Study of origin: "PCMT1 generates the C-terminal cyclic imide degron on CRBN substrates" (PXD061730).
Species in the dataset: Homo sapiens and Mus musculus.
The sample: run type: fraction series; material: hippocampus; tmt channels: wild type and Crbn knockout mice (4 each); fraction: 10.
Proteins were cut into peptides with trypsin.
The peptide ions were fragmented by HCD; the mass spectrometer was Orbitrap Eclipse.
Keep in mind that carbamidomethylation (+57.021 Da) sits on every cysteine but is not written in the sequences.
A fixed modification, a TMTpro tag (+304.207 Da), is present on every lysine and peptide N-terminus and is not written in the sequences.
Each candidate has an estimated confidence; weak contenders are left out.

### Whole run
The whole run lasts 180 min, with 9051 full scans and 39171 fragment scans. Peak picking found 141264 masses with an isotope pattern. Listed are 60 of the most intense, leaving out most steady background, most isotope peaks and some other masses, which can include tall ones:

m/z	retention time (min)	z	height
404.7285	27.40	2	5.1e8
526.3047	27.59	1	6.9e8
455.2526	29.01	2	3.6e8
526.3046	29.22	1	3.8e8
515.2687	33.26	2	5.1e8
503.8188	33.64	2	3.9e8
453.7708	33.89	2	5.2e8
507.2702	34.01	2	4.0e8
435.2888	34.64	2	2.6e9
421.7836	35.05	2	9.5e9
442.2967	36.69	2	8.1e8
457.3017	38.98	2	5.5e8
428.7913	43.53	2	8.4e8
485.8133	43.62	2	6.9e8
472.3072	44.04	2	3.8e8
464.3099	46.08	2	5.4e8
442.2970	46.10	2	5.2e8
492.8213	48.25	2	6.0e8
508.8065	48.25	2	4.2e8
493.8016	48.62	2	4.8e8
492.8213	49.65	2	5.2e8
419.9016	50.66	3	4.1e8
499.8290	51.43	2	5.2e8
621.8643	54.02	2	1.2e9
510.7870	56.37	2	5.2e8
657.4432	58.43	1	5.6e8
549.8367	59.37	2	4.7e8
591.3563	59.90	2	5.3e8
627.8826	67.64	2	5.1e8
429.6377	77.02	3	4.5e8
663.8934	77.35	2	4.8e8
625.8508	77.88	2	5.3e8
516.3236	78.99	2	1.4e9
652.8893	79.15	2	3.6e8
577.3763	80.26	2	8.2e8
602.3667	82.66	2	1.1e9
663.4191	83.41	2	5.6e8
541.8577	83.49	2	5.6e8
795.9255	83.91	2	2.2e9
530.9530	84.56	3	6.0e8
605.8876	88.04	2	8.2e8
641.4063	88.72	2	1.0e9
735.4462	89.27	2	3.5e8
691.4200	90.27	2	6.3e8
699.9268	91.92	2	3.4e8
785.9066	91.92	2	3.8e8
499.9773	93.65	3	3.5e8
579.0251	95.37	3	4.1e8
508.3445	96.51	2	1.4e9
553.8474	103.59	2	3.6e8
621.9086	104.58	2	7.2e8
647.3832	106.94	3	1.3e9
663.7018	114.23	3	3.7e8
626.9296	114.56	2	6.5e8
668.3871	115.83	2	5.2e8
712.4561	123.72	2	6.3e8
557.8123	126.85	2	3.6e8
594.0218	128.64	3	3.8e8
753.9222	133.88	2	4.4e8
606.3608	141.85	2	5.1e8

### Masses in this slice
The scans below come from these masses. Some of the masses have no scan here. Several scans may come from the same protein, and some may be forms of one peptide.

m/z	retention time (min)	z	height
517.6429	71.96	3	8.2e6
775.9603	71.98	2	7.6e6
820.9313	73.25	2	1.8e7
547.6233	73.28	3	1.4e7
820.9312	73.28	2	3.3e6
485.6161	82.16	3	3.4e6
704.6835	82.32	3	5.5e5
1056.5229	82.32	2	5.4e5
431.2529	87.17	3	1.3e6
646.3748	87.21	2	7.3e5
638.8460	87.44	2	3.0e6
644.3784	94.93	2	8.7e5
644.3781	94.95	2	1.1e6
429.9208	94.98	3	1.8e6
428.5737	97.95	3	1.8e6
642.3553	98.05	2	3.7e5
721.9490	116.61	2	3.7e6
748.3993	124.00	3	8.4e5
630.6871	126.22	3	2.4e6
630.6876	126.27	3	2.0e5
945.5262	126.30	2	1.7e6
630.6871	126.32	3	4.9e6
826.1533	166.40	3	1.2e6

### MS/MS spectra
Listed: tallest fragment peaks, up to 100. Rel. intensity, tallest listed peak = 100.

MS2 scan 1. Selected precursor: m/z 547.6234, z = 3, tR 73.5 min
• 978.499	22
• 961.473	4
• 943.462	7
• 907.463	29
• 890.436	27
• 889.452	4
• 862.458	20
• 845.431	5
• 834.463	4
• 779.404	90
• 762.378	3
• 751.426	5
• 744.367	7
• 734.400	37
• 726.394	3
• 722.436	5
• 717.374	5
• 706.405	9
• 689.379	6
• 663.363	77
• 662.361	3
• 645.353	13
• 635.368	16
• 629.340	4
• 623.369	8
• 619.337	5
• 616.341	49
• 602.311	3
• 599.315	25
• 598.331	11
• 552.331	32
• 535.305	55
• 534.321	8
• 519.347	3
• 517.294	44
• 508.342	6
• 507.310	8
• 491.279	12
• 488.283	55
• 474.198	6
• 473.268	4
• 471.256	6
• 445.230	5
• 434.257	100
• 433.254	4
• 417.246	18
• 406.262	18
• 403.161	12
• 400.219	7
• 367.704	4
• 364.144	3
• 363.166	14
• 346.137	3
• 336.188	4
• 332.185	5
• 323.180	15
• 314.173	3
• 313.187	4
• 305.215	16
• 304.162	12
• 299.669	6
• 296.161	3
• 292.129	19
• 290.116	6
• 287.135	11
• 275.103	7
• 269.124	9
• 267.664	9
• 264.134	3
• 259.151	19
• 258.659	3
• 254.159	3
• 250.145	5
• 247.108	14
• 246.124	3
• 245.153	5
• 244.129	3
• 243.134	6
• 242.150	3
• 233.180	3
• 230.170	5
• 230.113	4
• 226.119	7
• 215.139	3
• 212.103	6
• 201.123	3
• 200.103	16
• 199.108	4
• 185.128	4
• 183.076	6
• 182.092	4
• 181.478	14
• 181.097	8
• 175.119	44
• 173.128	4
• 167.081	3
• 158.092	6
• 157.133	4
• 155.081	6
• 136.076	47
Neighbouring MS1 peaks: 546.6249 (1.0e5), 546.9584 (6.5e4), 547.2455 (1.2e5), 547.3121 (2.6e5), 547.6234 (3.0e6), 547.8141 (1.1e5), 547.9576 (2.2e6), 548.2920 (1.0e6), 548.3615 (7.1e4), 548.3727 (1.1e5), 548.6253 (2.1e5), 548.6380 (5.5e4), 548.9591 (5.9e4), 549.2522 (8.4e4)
Possible identities:
- ETQAQYQALER, 99%
From: Neurabin-2 (Ppp1r9b, Q6R891)
Assigned peaks:
  434.257 b1
  779.404 y6
  663.363 b3
  488.283 y4
  535.305 b2
  616.341 y5
  136.076 immonium Y
  517.294 b2-H2O
  175.119 y1
  734.400 b4
  907.463 y7
  890.436 y7-NH3
  599.315 y5-NH3
  978.499 y8
  862.458 b5
  292.129 internal QY
  406.262 a1
  417.246 y3
  635.368 a3
  305.215 intact tag
  200.103 internal QA
  363.166 internal AQY
  645.353 b3-H2O
  304.162 y2
  287.135 y2-NH3
  598.331 y5-H2O
  706.405 a4
  507.310 a2
  400.219 y3-NH3
  158.092 y1-NH3
  471.256 y4-NH3
  212.103 internal TQ-H2O
  299.669 y5-H2O(2+)
  243.134 internal LE
  445.230 y7-H2O(2+)
  845.431 b5-NH3
  717.374 b4-NH3
  961.473 y8-NH3
  185.128 internal AL
  834.463 a5
  313.187 internal QAL
  889.452 y7-H2O
  157.133 internal AL-CO
  230.113 internal TQ
  264.134 internal QY-CO
  762.378 y6-NH3
  296.161 internal ALE-H2O
  314.173 internal ALE
  215.139 internal LE-CO

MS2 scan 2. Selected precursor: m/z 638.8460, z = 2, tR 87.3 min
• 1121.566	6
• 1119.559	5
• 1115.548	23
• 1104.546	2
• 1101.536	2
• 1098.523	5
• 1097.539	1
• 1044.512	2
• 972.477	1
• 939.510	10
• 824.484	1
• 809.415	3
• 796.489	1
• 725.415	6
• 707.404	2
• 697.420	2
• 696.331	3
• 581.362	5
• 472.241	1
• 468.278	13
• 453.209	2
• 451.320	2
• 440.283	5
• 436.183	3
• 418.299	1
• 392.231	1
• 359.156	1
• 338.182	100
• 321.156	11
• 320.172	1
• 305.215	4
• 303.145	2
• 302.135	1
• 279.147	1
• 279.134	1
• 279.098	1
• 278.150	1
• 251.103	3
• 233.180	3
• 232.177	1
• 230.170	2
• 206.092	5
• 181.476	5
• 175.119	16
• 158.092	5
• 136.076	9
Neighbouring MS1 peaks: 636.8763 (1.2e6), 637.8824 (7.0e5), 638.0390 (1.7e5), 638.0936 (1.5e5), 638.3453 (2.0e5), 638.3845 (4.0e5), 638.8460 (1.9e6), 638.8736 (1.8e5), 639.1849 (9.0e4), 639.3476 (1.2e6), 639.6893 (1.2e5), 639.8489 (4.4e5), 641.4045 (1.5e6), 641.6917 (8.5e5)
Possible identities:
- YLGSVDYR, 99%
From: Phosphofurin acidic cluster sorting protein 2 (Pacs2, Q3V3Q7)
Assigned peaks:
  338.182 y2
  175.119 y1
  468.278 b1
  321.156 y2-NH3
  939.510 b6
  136.076 immonium Y
  725.415 b4
  158.092 y1-NH3
  440.283 a1
  581.362 b2
  305.215 intact tag
  809.415 y7
  251.103 internal DY-CO
  436.183 y3-NH3
  696.331 y6
  697.420 a4
  707.404 b4-H2O
  453.209 y3
  302.135 internal SVD
  359.156 internal GSVD
  320.172 y2-H2O
  824.484 b5
  796.489 a5
  279.098 internal DY

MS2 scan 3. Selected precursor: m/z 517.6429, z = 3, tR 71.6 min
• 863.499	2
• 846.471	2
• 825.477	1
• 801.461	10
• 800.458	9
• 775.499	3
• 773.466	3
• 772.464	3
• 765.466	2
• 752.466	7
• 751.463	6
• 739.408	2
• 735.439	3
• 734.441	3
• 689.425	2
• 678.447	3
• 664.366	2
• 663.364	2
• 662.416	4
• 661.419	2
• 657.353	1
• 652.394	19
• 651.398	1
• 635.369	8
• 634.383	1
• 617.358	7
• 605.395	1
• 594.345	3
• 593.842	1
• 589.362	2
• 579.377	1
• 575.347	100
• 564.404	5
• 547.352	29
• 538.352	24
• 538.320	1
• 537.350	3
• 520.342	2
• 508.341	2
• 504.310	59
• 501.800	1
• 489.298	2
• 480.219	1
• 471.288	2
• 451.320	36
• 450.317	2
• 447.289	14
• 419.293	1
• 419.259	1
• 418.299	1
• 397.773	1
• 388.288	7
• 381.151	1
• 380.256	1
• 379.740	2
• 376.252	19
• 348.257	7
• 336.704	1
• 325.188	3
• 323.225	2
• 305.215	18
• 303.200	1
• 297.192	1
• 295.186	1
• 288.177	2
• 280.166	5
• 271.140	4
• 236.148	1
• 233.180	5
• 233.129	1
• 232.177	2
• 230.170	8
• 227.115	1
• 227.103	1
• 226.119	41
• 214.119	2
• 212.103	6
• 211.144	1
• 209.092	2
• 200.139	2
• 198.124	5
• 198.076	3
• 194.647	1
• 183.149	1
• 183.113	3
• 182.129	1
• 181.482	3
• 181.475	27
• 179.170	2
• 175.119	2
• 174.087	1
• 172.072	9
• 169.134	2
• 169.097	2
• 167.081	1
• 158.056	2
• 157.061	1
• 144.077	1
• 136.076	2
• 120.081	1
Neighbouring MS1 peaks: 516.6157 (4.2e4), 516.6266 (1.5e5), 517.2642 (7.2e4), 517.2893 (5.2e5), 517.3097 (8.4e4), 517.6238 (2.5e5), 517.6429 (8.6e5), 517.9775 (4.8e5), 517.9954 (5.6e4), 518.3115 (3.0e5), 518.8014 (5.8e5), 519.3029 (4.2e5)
Possible identities:
- AAGAPQVNSK, 99%
From: Neurabin-2 (Ppp1r9b, Q6R891)
Assigned peaks:
  575.347 b4
  504.310 b3
  226.119 internal PQ
  451.320 y1
  547.352 a4
  538.352 y2
  652.394 y3
  376.252 b1
  305.215 intact tag
  447.289 b2
  800.458 b6
  635.369 y3-NH3
  348.257 a1
  751.463 y4
  198.124 internal PQ-CO
  325.188 internal PQV
  772.464 a6
  734.441 y4-NH3
  169.097 internal AP
  214.119 internal VN
  520.342 y2-H2O
  634.383 y3-H2O
  419.293 a2

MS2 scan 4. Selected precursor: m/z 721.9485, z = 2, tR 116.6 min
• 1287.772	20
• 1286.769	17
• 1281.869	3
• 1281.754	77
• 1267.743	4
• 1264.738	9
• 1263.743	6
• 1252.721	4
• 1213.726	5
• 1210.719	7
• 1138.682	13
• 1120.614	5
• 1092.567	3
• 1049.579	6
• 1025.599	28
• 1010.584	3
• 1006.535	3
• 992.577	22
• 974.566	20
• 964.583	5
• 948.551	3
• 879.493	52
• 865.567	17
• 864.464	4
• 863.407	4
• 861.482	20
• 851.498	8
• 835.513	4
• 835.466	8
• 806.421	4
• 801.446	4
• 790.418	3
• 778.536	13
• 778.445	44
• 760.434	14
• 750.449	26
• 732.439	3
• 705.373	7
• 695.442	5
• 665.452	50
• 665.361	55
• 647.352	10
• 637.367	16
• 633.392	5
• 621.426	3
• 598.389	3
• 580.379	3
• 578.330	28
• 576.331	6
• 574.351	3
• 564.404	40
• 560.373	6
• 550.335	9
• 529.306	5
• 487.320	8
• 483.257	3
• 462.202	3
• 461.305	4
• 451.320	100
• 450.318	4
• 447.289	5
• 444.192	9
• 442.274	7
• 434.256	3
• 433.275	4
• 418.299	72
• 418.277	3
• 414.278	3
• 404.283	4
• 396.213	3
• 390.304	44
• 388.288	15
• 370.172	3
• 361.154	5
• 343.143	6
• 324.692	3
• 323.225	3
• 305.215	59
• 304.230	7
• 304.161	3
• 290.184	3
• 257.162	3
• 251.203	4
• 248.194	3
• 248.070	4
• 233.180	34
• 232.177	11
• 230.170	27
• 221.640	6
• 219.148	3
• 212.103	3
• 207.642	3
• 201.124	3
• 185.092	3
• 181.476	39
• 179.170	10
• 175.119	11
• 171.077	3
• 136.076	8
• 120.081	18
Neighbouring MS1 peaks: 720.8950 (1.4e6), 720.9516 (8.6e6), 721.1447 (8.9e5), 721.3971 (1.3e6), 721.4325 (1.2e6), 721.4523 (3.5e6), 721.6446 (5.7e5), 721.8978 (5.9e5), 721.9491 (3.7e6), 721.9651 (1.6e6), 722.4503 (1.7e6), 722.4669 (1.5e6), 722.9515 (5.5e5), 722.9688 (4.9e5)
Possible identities:
- LCSLTLK, 99%
From: Phosphofurin acidic cluster sorting protein 2 (Pacs2, Q3V3Q7)
Assigned peaks:
  451.320 y1
  418.299 b1
  305.215 intact tag
  665.361 b3
  879.493 b5
  665.452 y3
  778.445 b4
  390.304 a1
  564.404 y2
  578.330 b2
  1025.599 y6
  750.449 a4
  992.577 b6
  974.566 b6-H2O
  861.482 b5-H2O
  865.567 y5
  637.367 a3
  760.434 b4-H2O
  778.536 y4
  647.352 b3-H2O
  550.335 a2
  851.498 a5
  343.143 internal CSL-H2O
  964.583 a6
  361.154 internal CSL
  248.070 internal CS
  462.202 internal CSLT
  201.124 internal SL

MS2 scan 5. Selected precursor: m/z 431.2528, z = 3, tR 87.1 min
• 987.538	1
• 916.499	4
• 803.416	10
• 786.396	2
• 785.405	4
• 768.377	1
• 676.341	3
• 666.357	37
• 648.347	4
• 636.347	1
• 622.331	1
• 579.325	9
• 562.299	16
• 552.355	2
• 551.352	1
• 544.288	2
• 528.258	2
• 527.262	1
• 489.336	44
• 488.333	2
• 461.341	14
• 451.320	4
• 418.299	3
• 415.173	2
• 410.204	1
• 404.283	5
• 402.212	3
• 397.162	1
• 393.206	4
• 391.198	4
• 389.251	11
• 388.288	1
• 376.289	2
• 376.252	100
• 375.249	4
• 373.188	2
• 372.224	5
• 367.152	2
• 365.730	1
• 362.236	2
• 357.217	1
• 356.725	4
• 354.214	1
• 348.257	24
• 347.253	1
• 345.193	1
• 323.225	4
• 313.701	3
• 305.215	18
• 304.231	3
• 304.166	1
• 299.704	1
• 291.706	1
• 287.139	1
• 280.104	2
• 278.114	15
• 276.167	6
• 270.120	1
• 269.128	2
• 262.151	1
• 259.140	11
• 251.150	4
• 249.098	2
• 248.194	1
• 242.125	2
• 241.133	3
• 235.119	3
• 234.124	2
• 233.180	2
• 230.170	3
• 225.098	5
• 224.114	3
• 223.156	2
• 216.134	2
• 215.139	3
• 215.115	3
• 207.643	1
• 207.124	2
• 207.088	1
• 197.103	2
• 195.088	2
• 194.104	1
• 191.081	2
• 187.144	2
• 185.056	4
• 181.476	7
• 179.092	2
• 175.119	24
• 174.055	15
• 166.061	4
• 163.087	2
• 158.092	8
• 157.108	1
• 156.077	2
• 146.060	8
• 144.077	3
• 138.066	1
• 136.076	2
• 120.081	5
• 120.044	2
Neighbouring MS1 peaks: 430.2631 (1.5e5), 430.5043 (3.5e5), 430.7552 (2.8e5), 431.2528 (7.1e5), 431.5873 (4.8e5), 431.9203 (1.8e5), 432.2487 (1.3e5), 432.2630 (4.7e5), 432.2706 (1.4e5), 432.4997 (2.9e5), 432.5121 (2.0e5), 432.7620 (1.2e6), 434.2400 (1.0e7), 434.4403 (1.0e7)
Possible identities:
- AIHSW[Trp->Kynurenin]LTR, 90%
From: Proteasome subunit beta type-4 (Psmb4, P99026)
Assigned peaks:
  376.252 b1
  489.336 b2
  666.357 y5
  348.257 a1
  175.119 y1
  305.215 intact tag
  562.299 y4-NH3
  278.114 internal SW[Trp->Kynurenin]
  461.341 a2
  259.140 y2-NH3
  389.251 y3
  803.416 y6
  579.325 y4
  158.092 y1-NH3
  276.167 y2
  225.098 internal HS
  372.224 y3-NH3
  251.150 internal IH
  916.499 y7
  785.405 y6-H2O
  391.198 internal SW[Trp->Kynurenin]L
  648.347 y5-H2O
  393.206 y6-H2O(2+)
  215.139 internal LT
  313.701 b3(2+)
  402.212 y6(2+)
  187.144 internal LT-CO
  415.173 internal HSW[Trp->Kynurenin]
  197.103 internal HS-CO
  528.258 internal IHSW[Trp->Kynurenin]
  223.156 internal IH-CO
  373.188 internal SW[Trp->Kynurenin]L-H2O
  786.396 y6-NH3
  397.162 internal HSW[Trp->Kynurenin]-H2O
  304.166 internal W[Trp->Kynurenin]L
  157.108 y1-H2O
  207.088 internal HS-H2O
  357.217 b4(2+)

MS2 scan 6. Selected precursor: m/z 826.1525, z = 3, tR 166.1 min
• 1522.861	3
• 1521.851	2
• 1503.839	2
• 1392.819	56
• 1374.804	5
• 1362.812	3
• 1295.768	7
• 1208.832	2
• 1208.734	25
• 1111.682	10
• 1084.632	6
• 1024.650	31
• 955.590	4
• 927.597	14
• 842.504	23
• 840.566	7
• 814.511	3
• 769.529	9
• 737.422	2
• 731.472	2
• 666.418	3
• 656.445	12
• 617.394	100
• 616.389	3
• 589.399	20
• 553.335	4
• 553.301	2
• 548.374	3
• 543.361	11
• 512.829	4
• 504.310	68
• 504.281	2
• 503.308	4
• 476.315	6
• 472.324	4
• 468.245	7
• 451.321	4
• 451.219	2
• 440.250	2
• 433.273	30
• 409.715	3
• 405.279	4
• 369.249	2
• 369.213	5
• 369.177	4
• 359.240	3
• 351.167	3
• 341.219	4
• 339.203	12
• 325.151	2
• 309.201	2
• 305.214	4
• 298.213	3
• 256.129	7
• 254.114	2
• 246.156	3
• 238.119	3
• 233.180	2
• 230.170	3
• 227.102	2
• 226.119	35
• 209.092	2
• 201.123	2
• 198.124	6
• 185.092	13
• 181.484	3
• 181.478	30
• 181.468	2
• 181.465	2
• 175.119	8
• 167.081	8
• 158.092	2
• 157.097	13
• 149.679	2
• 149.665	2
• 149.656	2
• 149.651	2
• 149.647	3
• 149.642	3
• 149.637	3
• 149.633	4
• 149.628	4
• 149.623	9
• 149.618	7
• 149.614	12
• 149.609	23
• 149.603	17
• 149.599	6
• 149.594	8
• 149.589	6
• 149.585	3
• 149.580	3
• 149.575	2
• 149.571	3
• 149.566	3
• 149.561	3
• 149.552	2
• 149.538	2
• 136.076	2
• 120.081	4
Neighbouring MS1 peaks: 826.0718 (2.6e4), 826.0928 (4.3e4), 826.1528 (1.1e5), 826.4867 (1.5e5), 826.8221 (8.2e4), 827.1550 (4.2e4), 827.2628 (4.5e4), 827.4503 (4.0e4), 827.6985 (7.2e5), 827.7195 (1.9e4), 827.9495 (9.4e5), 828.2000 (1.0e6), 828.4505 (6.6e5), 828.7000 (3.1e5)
Possible identities:
- QALPQLEPSPSPSALLALLAR, 99%
From: Calmodulin-regulated spectrin-associated protein 3 (Camsap3, Q80VC9)
Assigned peaks:
  617.394 b3
  504.310 b2
  1392.819 y14
  226.119 internal PQ
  1024.650 y10
  433.273 b1
  1208.734 y12
  842.504 b5
  589.399 a3
  927.597 y9
  185.092 internal PS
  157.097 internal PS-CO
  339.203 internal LPQ
  656.445 y6
  543.361 y5
  1111.682 y11
  769.529 y7
  167.081 internal PS-H2O
  175.119 y1
  840.566 y8
  468.245 internal PQLE
  256.129 internal PSA
  1295.768 y13
  198.124 internal PQ-CO
  1084.632 b7
  476.315 a2
  369.213 internal PSAL
  1374.804 y14-H2O
  305.214 intact tag
  512.829 y10(2+)
  553.335 internal PSALLA
  369.177 internal PSPS
  472.324 y4
  405.279 a1
  955.590 b6
  246.156 y2
  814.511 a5
  298.213 internal ALL
  238.119 internal PSA-H2O
  1522.861 y15 13C
  359.240 y3
  1521.851 y15
  369.249 internal ALLA
  209.092 internal EP-H2O
  553.301 internal PSPSAL
  158.092 y1-NH3
  1503.839 y15-H2O
  227.102 internal EP

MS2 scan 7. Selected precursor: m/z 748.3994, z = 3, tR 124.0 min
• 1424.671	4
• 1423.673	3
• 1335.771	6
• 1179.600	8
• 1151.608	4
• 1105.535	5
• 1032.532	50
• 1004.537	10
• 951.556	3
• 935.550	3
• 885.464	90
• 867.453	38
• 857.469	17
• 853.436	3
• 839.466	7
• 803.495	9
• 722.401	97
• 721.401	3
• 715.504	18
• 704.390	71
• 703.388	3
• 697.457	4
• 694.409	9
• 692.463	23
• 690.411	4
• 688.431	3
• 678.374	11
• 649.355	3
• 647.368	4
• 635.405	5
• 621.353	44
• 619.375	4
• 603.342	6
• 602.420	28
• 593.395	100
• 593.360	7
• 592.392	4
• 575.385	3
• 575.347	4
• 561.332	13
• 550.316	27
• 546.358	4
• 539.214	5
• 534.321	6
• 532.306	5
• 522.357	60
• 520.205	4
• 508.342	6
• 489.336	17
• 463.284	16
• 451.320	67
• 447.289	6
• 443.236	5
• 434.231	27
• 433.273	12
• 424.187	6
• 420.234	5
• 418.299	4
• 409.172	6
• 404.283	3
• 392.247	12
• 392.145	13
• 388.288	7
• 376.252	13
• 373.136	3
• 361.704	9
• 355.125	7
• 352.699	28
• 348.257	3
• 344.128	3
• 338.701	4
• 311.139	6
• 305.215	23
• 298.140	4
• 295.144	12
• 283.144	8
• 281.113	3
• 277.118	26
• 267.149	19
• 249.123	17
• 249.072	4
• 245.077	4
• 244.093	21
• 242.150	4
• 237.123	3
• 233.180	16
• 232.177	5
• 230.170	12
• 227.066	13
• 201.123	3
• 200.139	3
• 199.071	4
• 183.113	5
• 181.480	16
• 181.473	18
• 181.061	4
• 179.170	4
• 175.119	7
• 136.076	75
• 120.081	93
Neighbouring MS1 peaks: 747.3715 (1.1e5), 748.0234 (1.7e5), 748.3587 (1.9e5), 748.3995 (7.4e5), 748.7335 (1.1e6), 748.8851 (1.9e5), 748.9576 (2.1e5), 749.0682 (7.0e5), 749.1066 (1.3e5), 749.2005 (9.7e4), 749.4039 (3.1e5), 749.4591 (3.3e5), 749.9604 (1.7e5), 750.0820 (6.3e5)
Possible identities:
- SASATYFFEDQVAAK, 99%
From: Platelet-activating factor acetylhydrolase (Pla2g7, Q60963)
Assigned peaks:
  593.395 y3
  722.401 b5
  120.081 immonium F
  885.464 b6
  136.076 immonium Y
  704.390 b5-H2O
  451.320 y1
  522.357 y2
  1032.532 b7
  621.353 b4
  867.453 b6-H2O
  550.316 b3
  277.118 internal FE
  305.215 intact tag
  692.463 y4
  244.093 internal DQ
  267.149 internal FF-CO
  857.469 a6
  249.123 internal FE-CO
  463.284 b2
  392.145 internal FED
  227.066 internal ED-H2O
  392.247 b1
  295.144 internal FF
  1004.537 a7
  803.495 y5-NH3
  694.409 a5
  1179.600 b8
  283.144 internal YF-CO
  593.360 a4
  355.125 internal EDQ-H2O
  603.342 b4-H2O
  424.187 internal FFE
  311.139 internal YF
  539.214 internal FFED
  532.306 b3-H2O
  245.077 internal ED
  520.205 internal FEDQ
  1151.608 a8
  242.150 internal VAA
  1424.671 b10 13C
  373.136 internal EDQ
  575.385 y3-H2O
  1423.673 b10
  935.550 y6

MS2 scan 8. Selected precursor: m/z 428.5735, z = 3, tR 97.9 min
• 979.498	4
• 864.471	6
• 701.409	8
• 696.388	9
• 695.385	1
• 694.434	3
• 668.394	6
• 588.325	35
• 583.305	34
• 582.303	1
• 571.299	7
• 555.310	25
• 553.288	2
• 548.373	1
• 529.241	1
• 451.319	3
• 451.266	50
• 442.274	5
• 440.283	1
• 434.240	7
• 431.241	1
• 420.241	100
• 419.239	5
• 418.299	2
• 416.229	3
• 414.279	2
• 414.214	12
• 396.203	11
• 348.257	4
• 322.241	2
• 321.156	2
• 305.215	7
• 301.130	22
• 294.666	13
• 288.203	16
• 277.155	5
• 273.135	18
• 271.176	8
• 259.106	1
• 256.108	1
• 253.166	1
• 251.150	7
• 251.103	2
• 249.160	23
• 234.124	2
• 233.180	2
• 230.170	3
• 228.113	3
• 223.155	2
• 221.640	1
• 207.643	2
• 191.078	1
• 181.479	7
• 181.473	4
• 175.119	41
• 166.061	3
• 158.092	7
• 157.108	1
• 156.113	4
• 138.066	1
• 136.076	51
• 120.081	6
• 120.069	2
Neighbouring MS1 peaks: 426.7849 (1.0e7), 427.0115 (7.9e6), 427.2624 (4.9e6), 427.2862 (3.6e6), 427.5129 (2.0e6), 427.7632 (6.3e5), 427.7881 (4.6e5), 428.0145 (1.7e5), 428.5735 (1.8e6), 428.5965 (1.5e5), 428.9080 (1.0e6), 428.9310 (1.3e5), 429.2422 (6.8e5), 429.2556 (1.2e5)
Possible identities:
- DYLHYIR, 99%
From: Small ribosomal subunit protein uS17 (Rps11, P62281)
Assigned peaks:
  420.241 b1
  136.076 immonium Y
  451.266 y3
  175.119 y1
  588.325 y4
  583.305 b2
  249.160 internal YL-CO
  301.130 internal HY
  273.135 internal HY-CO
  288.203 y2
  294.666 y4(2+)
  414.214 internal YLH
  696.388 b3
  271.176 y2-NH3
  701.409 y5
  305.215 intact tag
  158.092 y1-NH3
  434.240 y3-NH3
  571.299 y4-NH3
  251.150 internal LH
  864.471 y6
  668.394 a3
  277.155 internal YL
  223.155 internal LH-CO
  157.108 y1-H2O

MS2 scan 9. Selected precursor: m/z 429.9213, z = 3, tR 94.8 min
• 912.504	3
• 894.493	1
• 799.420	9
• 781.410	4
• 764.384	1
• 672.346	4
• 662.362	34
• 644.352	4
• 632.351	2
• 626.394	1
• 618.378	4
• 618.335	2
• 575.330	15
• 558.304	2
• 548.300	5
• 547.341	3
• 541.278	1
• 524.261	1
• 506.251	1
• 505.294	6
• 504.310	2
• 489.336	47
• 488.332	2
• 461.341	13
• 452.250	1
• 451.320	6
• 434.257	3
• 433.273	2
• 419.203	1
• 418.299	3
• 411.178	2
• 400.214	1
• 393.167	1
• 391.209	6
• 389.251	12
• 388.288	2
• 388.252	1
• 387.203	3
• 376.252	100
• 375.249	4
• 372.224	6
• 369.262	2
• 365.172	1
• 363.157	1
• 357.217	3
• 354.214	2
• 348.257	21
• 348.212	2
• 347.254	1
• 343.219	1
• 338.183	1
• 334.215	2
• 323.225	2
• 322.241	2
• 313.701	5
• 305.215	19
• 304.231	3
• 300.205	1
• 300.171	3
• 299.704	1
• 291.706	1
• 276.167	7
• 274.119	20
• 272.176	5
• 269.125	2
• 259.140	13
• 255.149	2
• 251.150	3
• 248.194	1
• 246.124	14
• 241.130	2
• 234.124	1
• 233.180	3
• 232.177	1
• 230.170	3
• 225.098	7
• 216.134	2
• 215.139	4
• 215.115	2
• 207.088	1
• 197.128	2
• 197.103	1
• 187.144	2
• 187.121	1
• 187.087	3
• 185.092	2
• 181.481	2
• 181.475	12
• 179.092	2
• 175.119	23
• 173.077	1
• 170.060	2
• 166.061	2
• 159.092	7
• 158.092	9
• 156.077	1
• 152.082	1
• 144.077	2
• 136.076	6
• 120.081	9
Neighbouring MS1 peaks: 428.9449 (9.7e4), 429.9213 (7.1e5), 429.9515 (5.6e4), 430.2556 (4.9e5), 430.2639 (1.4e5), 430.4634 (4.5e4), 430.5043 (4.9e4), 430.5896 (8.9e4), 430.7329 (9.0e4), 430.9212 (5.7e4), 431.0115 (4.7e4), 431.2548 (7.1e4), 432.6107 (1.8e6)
Relative to scan 5, the neutral mass is about 3.99 Da lighter. Recurring here: that scan's b1, b2, b3(2+), b4(2+), y1, y2 and y3. Moved by the same mass, divided by the ion's charge: that scan's y4 to 575.330, y5 to 662.362, y6 to 799.420, y6(2+) to 400.214, y7 to 912.504.
Possible identities:
- AIHSWLTR, 99%
From: Proteasome subunit beta type-4 (Psmb4, P99026)
Assigned peaks:
  376.252 b1
  489.336 b2
  662.362 y5
  175.119 y1
  348.257 a1
  274.119 internal SW
  305.215 intact tag
  575.330 y4
  246.124 internal SW-CO
  259.140 y2-NH3
  461.341 a2
  389.251 y3
  799.420 y6
  158.092 y1-NH3
  159.092 immonium W
  225.098 internal HS
  276.167 y2
  372.224 y3-NH3
  391.209 y6-H2O(2+)
  313.701 b3(2+)
  272.176 internal WL-CO
  781.410 y6-H2O
  215.139 internal LT
  644.352 y5-H2O
  251.150 internal IH
  912.504 y7
  300.171 internal WL
  357.217 b4(2+)
  387.203 internal SWL
  187.144 internal LT-CO
  411.178 internal HSW
  348.212 b4-H2O(2+)
  558.304 y4-NH3
  197.128 internal LT-H2O
  393.167 internal HSW-H2O
  197.103 internal HS-CO
  400.214 y6(2+)
  626.394 b3
  207.088 internal HS-H2O
  894.493 y7-H2O
  524.261 internal IHSW
  338.183 internal IHS

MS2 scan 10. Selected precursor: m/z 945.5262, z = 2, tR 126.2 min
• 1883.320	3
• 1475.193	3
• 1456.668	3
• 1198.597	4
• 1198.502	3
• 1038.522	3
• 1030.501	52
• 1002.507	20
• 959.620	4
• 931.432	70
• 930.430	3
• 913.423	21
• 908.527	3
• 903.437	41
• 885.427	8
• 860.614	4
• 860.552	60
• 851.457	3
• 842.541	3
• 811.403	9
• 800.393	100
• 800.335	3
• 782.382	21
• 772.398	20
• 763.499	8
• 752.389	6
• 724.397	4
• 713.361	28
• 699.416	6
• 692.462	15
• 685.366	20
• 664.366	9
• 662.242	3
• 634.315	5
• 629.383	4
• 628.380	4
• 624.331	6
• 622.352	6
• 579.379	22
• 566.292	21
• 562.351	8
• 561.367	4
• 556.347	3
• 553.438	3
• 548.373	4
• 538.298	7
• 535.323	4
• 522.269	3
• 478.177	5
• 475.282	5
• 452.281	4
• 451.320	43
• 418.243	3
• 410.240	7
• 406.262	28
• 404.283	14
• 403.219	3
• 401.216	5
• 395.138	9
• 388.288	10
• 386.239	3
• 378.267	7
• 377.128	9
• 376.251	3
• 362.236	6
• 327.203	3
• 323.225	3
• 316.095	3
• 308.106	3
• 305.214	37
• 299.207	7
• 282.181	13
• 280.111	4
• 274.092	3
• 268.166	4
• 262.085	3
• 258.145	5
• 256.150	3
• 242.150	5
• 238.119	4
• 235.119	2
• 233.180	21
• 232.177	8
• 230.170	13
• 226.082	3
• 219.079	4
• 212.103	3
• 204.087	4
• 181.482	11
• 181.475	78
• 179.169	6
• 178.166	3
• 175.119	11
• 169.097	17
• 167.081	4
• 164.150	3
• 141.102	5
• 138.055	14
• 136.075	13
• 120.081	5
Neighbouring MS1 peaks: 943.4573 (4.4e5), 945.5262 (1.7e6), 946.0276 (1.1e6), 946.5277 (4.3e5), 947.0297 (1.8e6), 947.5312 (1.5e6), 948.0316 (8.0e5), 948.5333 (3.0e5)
Possible identities:
- TCFSMVPALQK, 99%
From: Isochorismatase domain-containing protein 2A (Isoc2a, P85094)
Assigned peaks:
  800.393 b4
  931.432 b5
  860.552 y5
  1030.501 b6
  451.320 y1
  903.437 a5
  305.214 intact tag
  713.361 b3
  406.262 b1
  579.379 y2
  782.382 b4-H2O
  566.292 b2
  913.423 b5-H2O
  772.398 a4
  685.366 a3
  1002.507 a6
  169.097 internal PA
  692.462 y3
  282.181 internal PAL
  395.138 internal CFS
  377.128 internal CFS-H2O
  562.351 y2-NH3
  763.499 y4
  538.298 a2
  410.240 internal PALQ
  378.267 a1
  120.081 immonium F
  242.150 internal LQ
  141.102 internal PA-CO
  1198.597 b8
  280.111 internal CF-CO
  561.367 y2-H2O
  219.079 internal SM
  268.166 internal VPA
  959.620 y6
  308.106 internal CF

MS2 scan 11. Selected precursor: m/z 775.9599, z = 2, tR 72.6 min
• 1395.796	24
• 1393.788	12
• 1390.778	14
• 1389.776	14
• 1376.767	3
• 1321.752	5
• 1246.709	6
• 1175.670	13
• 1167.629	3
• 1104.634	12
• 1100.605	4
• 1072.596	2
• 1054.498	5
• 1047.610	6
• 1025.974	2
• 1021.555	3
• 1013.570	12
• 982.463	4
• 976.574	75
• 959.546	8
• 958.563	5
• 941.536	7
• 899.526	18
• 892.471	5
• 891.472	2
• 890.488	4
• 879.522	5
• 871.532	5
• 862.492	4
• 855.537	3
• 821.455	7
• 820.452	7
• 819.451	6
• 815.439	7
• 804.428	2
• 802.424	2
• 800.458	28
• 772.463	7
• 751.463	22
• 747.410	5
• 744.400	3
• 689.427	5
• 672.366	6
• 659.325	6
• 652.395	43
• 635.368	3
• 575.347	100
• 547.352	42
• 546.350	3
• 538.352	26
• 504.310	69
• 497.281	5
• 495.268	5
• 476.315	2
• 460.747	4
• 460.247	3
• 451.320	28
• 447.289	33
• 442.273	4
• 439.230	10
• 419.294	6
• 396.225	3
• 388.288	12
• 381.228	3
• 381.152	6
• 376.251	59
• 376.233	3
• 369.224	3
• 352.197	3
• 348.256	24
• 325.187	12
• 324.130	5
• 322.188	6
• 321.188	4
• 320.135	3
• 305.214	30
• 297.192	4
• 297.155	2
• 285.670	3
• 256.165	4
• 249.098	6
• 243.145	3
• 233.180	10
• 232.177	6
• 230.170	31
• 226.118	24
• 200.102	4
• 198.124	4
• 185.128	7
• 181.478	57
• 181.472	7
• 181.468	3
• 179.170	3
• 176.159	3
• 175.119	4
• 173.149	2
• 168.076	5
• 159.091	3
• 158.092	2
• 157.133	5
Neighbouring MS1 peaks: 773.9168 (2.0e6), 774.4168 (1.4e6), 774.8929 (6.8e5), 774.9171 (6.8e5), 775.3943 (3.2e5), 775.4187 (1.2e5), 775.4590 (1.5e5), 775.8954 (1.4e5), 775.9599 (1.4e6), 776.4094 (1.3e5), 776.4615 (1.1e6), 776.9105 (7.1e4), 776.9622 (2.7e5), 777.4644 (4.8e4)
Same neutral mass as scan 3, in a different charge state. The peaks in common include that scan's b2, b3, b4, b6, y1, y2, y3 and y4.
Possible identities:
- AAGAPQVNSK, 99%
From: Neurabin-2 (Ppp1r9b, Q6R891)
Assigned peaks:
  575.347 b4
  976.574 y6
  504.310 b3
  376.251 b1
  652.395 y3
  547.352 a4
  447.289 b2
  305.214 intact tag
  451.320 y1
  800.458 b6
  538.352 y2
  226.118 internal PQ
  348.256 a1
  751.463 y4
  899.526 b7
  1175.670 y9
  325.187 internal PQV
  1104.634 y8
  1013.570 b8
  439.230 internal PQVN
  959.546 y6-NH3
  772.463 a6
  1047.610 y7
  419.294 a2
  958.563 y6-H2O
  871.532 a7
  879.522 y5
  198.124 internal PQ-CO
  1100.605 b9
  200.102 internal AGA
  862.492 y5-NH3
  635.368 y3-NH3
  396.225 internal APQV
  297.155 internal APQ
  476.315 a3

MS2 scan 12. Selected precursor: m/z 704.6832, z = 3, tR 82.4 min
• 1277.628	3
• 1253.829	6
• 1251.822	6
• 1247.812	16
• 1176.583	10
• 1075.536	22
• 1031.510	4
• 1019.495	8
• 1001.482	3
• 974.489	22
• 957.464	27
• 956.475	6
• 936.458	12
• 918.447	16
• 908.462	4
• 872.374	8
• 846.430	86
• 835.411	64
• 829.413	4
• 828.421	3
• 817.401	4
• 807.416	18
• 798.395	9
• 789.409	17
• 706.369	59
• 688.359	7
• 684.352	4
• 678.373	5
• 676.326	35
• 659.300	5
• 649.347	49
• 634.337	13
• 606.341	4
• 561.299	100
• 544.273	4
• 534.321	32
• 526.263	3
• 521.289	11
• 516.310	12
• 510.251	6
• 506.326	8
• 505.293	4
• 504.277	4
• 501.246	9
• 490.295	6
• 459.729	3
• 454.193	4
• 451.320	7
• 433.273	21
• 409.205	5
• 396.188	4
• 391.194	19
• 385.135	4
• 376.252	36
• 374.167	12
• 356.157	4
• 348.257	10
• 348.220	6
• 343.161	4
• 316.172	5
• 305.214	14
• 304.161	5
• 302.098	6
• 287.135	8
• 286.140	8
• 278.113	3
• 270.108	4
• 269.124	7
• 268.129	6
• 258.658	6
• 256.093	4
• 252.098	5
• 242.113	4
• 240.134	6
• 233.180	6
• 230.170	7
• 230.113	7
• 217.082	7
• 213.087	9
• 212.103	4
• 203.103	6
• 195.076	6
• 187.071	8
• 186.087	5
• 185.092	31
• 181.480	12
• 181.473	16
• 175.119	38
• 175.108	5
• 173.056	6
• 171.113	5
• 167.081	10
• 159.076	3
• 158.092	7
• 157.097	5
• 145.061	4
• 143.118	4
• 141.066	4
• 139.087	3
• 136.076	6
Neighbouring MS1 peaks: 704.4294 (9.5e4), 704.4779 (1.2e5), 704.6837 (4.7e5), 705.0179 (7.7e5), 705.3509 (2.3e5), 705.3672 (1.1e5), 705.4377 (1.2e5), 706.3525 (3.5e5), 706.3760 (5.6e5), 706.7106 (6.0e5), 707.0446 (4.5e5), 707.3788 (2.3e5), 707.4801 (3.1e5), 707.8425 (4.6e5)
Possible identities:
- AGTDGETTTQGLDGLSER, 99%
From: Fructose-bisphosphate aldolase C (ALDOC, P09972, Homo sapiens)
Assigned peaks:
  561.299 y5
  846.430 y8
  835.411 b6
  706.369 b5
  649.347 b4
  175.119 y1
  376.252 b1
  676.326 y6
  534.321 b3
  185.092 internal TT-H2O
  957.464 y9-NH3
  1075.536 y10
  974.489 y9
  433.273 b2
  391.194 y3
  807.416 a6
  789.409 y7
  918.447 b7-H2O
  305.214 intact tag
  936.458 b7
  374.167 y3-NH3
  516.310 b3-H2O
  348.257 a1
  1176.583 y11
  286.140 internal GLD
  287.135 y2-NH3
  1019.495 b8-H2O
  506.326 a3
  187.071 internal GE
  158.092 y1-NH3
  217.082 internal TD
  230.113 internal TQ
  688.359 b5-H2O
  956.475 y9-H2O
  173.056 internal DG
  203.103 internal TT
  302.098 internal DGE
  659.300 y6-NH3
  175.108 internal TT-CO
  678.373 a5
  304.161 y2
  171.113 internal GL
  186.087 internal QG
  817.401 b6-H2O
  504.277 y4
  141.066 internal GT-H2O
  908.462 a7
  143.118 internal GL-CO
  212.103 internal TQ-H2O
  145.061 internal DG-CO
  829.413 y8-NH3
  343.161 internal GLDG
  544.273 y5-NH3
  159.076 internal GT
  1277.628 y12
  828.421 y8-H2O

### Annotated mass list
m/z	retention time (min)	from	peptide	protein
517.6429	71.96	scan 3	AAGAPQVNSK	Ppp1r9b
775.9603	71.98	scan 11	AAGAPQVNSK	Ppp1r9b
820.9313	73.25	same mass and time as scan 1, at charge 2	ETQAQYQALER	Ppp1r9b
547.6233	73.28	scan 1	ETQAQYQALER	Ppp1r9b
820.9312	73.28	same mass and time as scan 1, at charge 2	ETQAQYQALER	Ppp1r9b
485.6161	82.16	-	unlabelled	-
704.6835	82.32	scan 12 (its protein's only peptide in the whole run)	AGTDGETTTQGLDGLSER	ALDOC (rests on one peptide)
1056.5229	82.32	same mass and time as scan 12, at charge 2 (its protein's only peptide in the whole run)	AGTDGETTTQGLDGLSER	ALDOC (rests on one peptide)
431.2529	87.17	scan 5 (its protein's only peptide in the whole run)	AIHSW[Trp->Kynurenin]LTR	Psmb4 (rests on one peptide)
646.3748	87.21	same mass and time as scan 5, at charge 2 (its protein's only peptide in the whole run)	AIHSW[Trp->Kynurenin]LTR	Psmb4 (rests on one peptide)
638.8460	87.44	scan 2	YLGSVDYR	Pacs2
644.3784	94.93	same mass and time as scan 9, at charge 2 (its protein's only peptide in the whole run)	AIHSWLTR	Psmb4 (rests on one peptide)
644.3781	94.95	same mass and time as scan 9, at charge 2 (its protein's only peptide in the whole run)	AIHSWLTR	Psmb4 (rests on one peptide)
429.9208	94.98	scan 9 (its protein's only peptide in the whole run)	AIHSWLTR	Psmb4 (rests on one peptide)
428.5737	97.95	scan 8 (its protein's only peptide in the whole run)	DYLHYIR	Rps11 (rests on one peptide)
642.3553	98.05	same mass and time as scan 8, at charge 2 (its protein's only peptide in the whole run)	DYLHYIR	Rps11 (rests on one peptide)
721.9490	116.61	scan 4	LCSLTLK	Pacs2
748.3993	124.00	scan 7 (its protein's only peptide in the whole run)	SASATYFFEDQVAAK	Pla2g7 (rests on one peptide)
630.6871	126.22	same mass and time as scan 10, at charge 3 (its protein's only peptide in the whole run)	TCFSMVPALQK	Isoc2a (rests on one peptide)
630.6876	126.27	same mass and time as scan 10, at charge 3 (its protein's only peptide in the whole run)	TCFSMVPALQK	Isoc2a (rests on one peptide)
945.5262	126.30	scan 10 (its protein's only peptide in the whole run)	TCFSMVPALQK	Isoc2a (rests on one peptide)
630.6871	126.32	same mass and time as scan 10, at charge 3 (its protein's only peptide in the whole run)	TCFSMVPALQK	Isoc2a (rests on one peptide)
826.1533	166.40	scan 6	QALPQLEPSPSPSALLALLAR	Camsap3

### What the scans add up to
- Scans 1, 3 and 11: 2 peptides of Neurabin-2 (Ppp1r9b, Q6R891). These scans cover residues 233-242 and 743-753 of its 817 residues.
- Scans 2 and 4: 2 peptides of Phosphofurin acidic cluster sorting protein 2 (Pacs2, Q3V3Q7). These scans cover residues 41-47 and 568-575 of its 862 residues.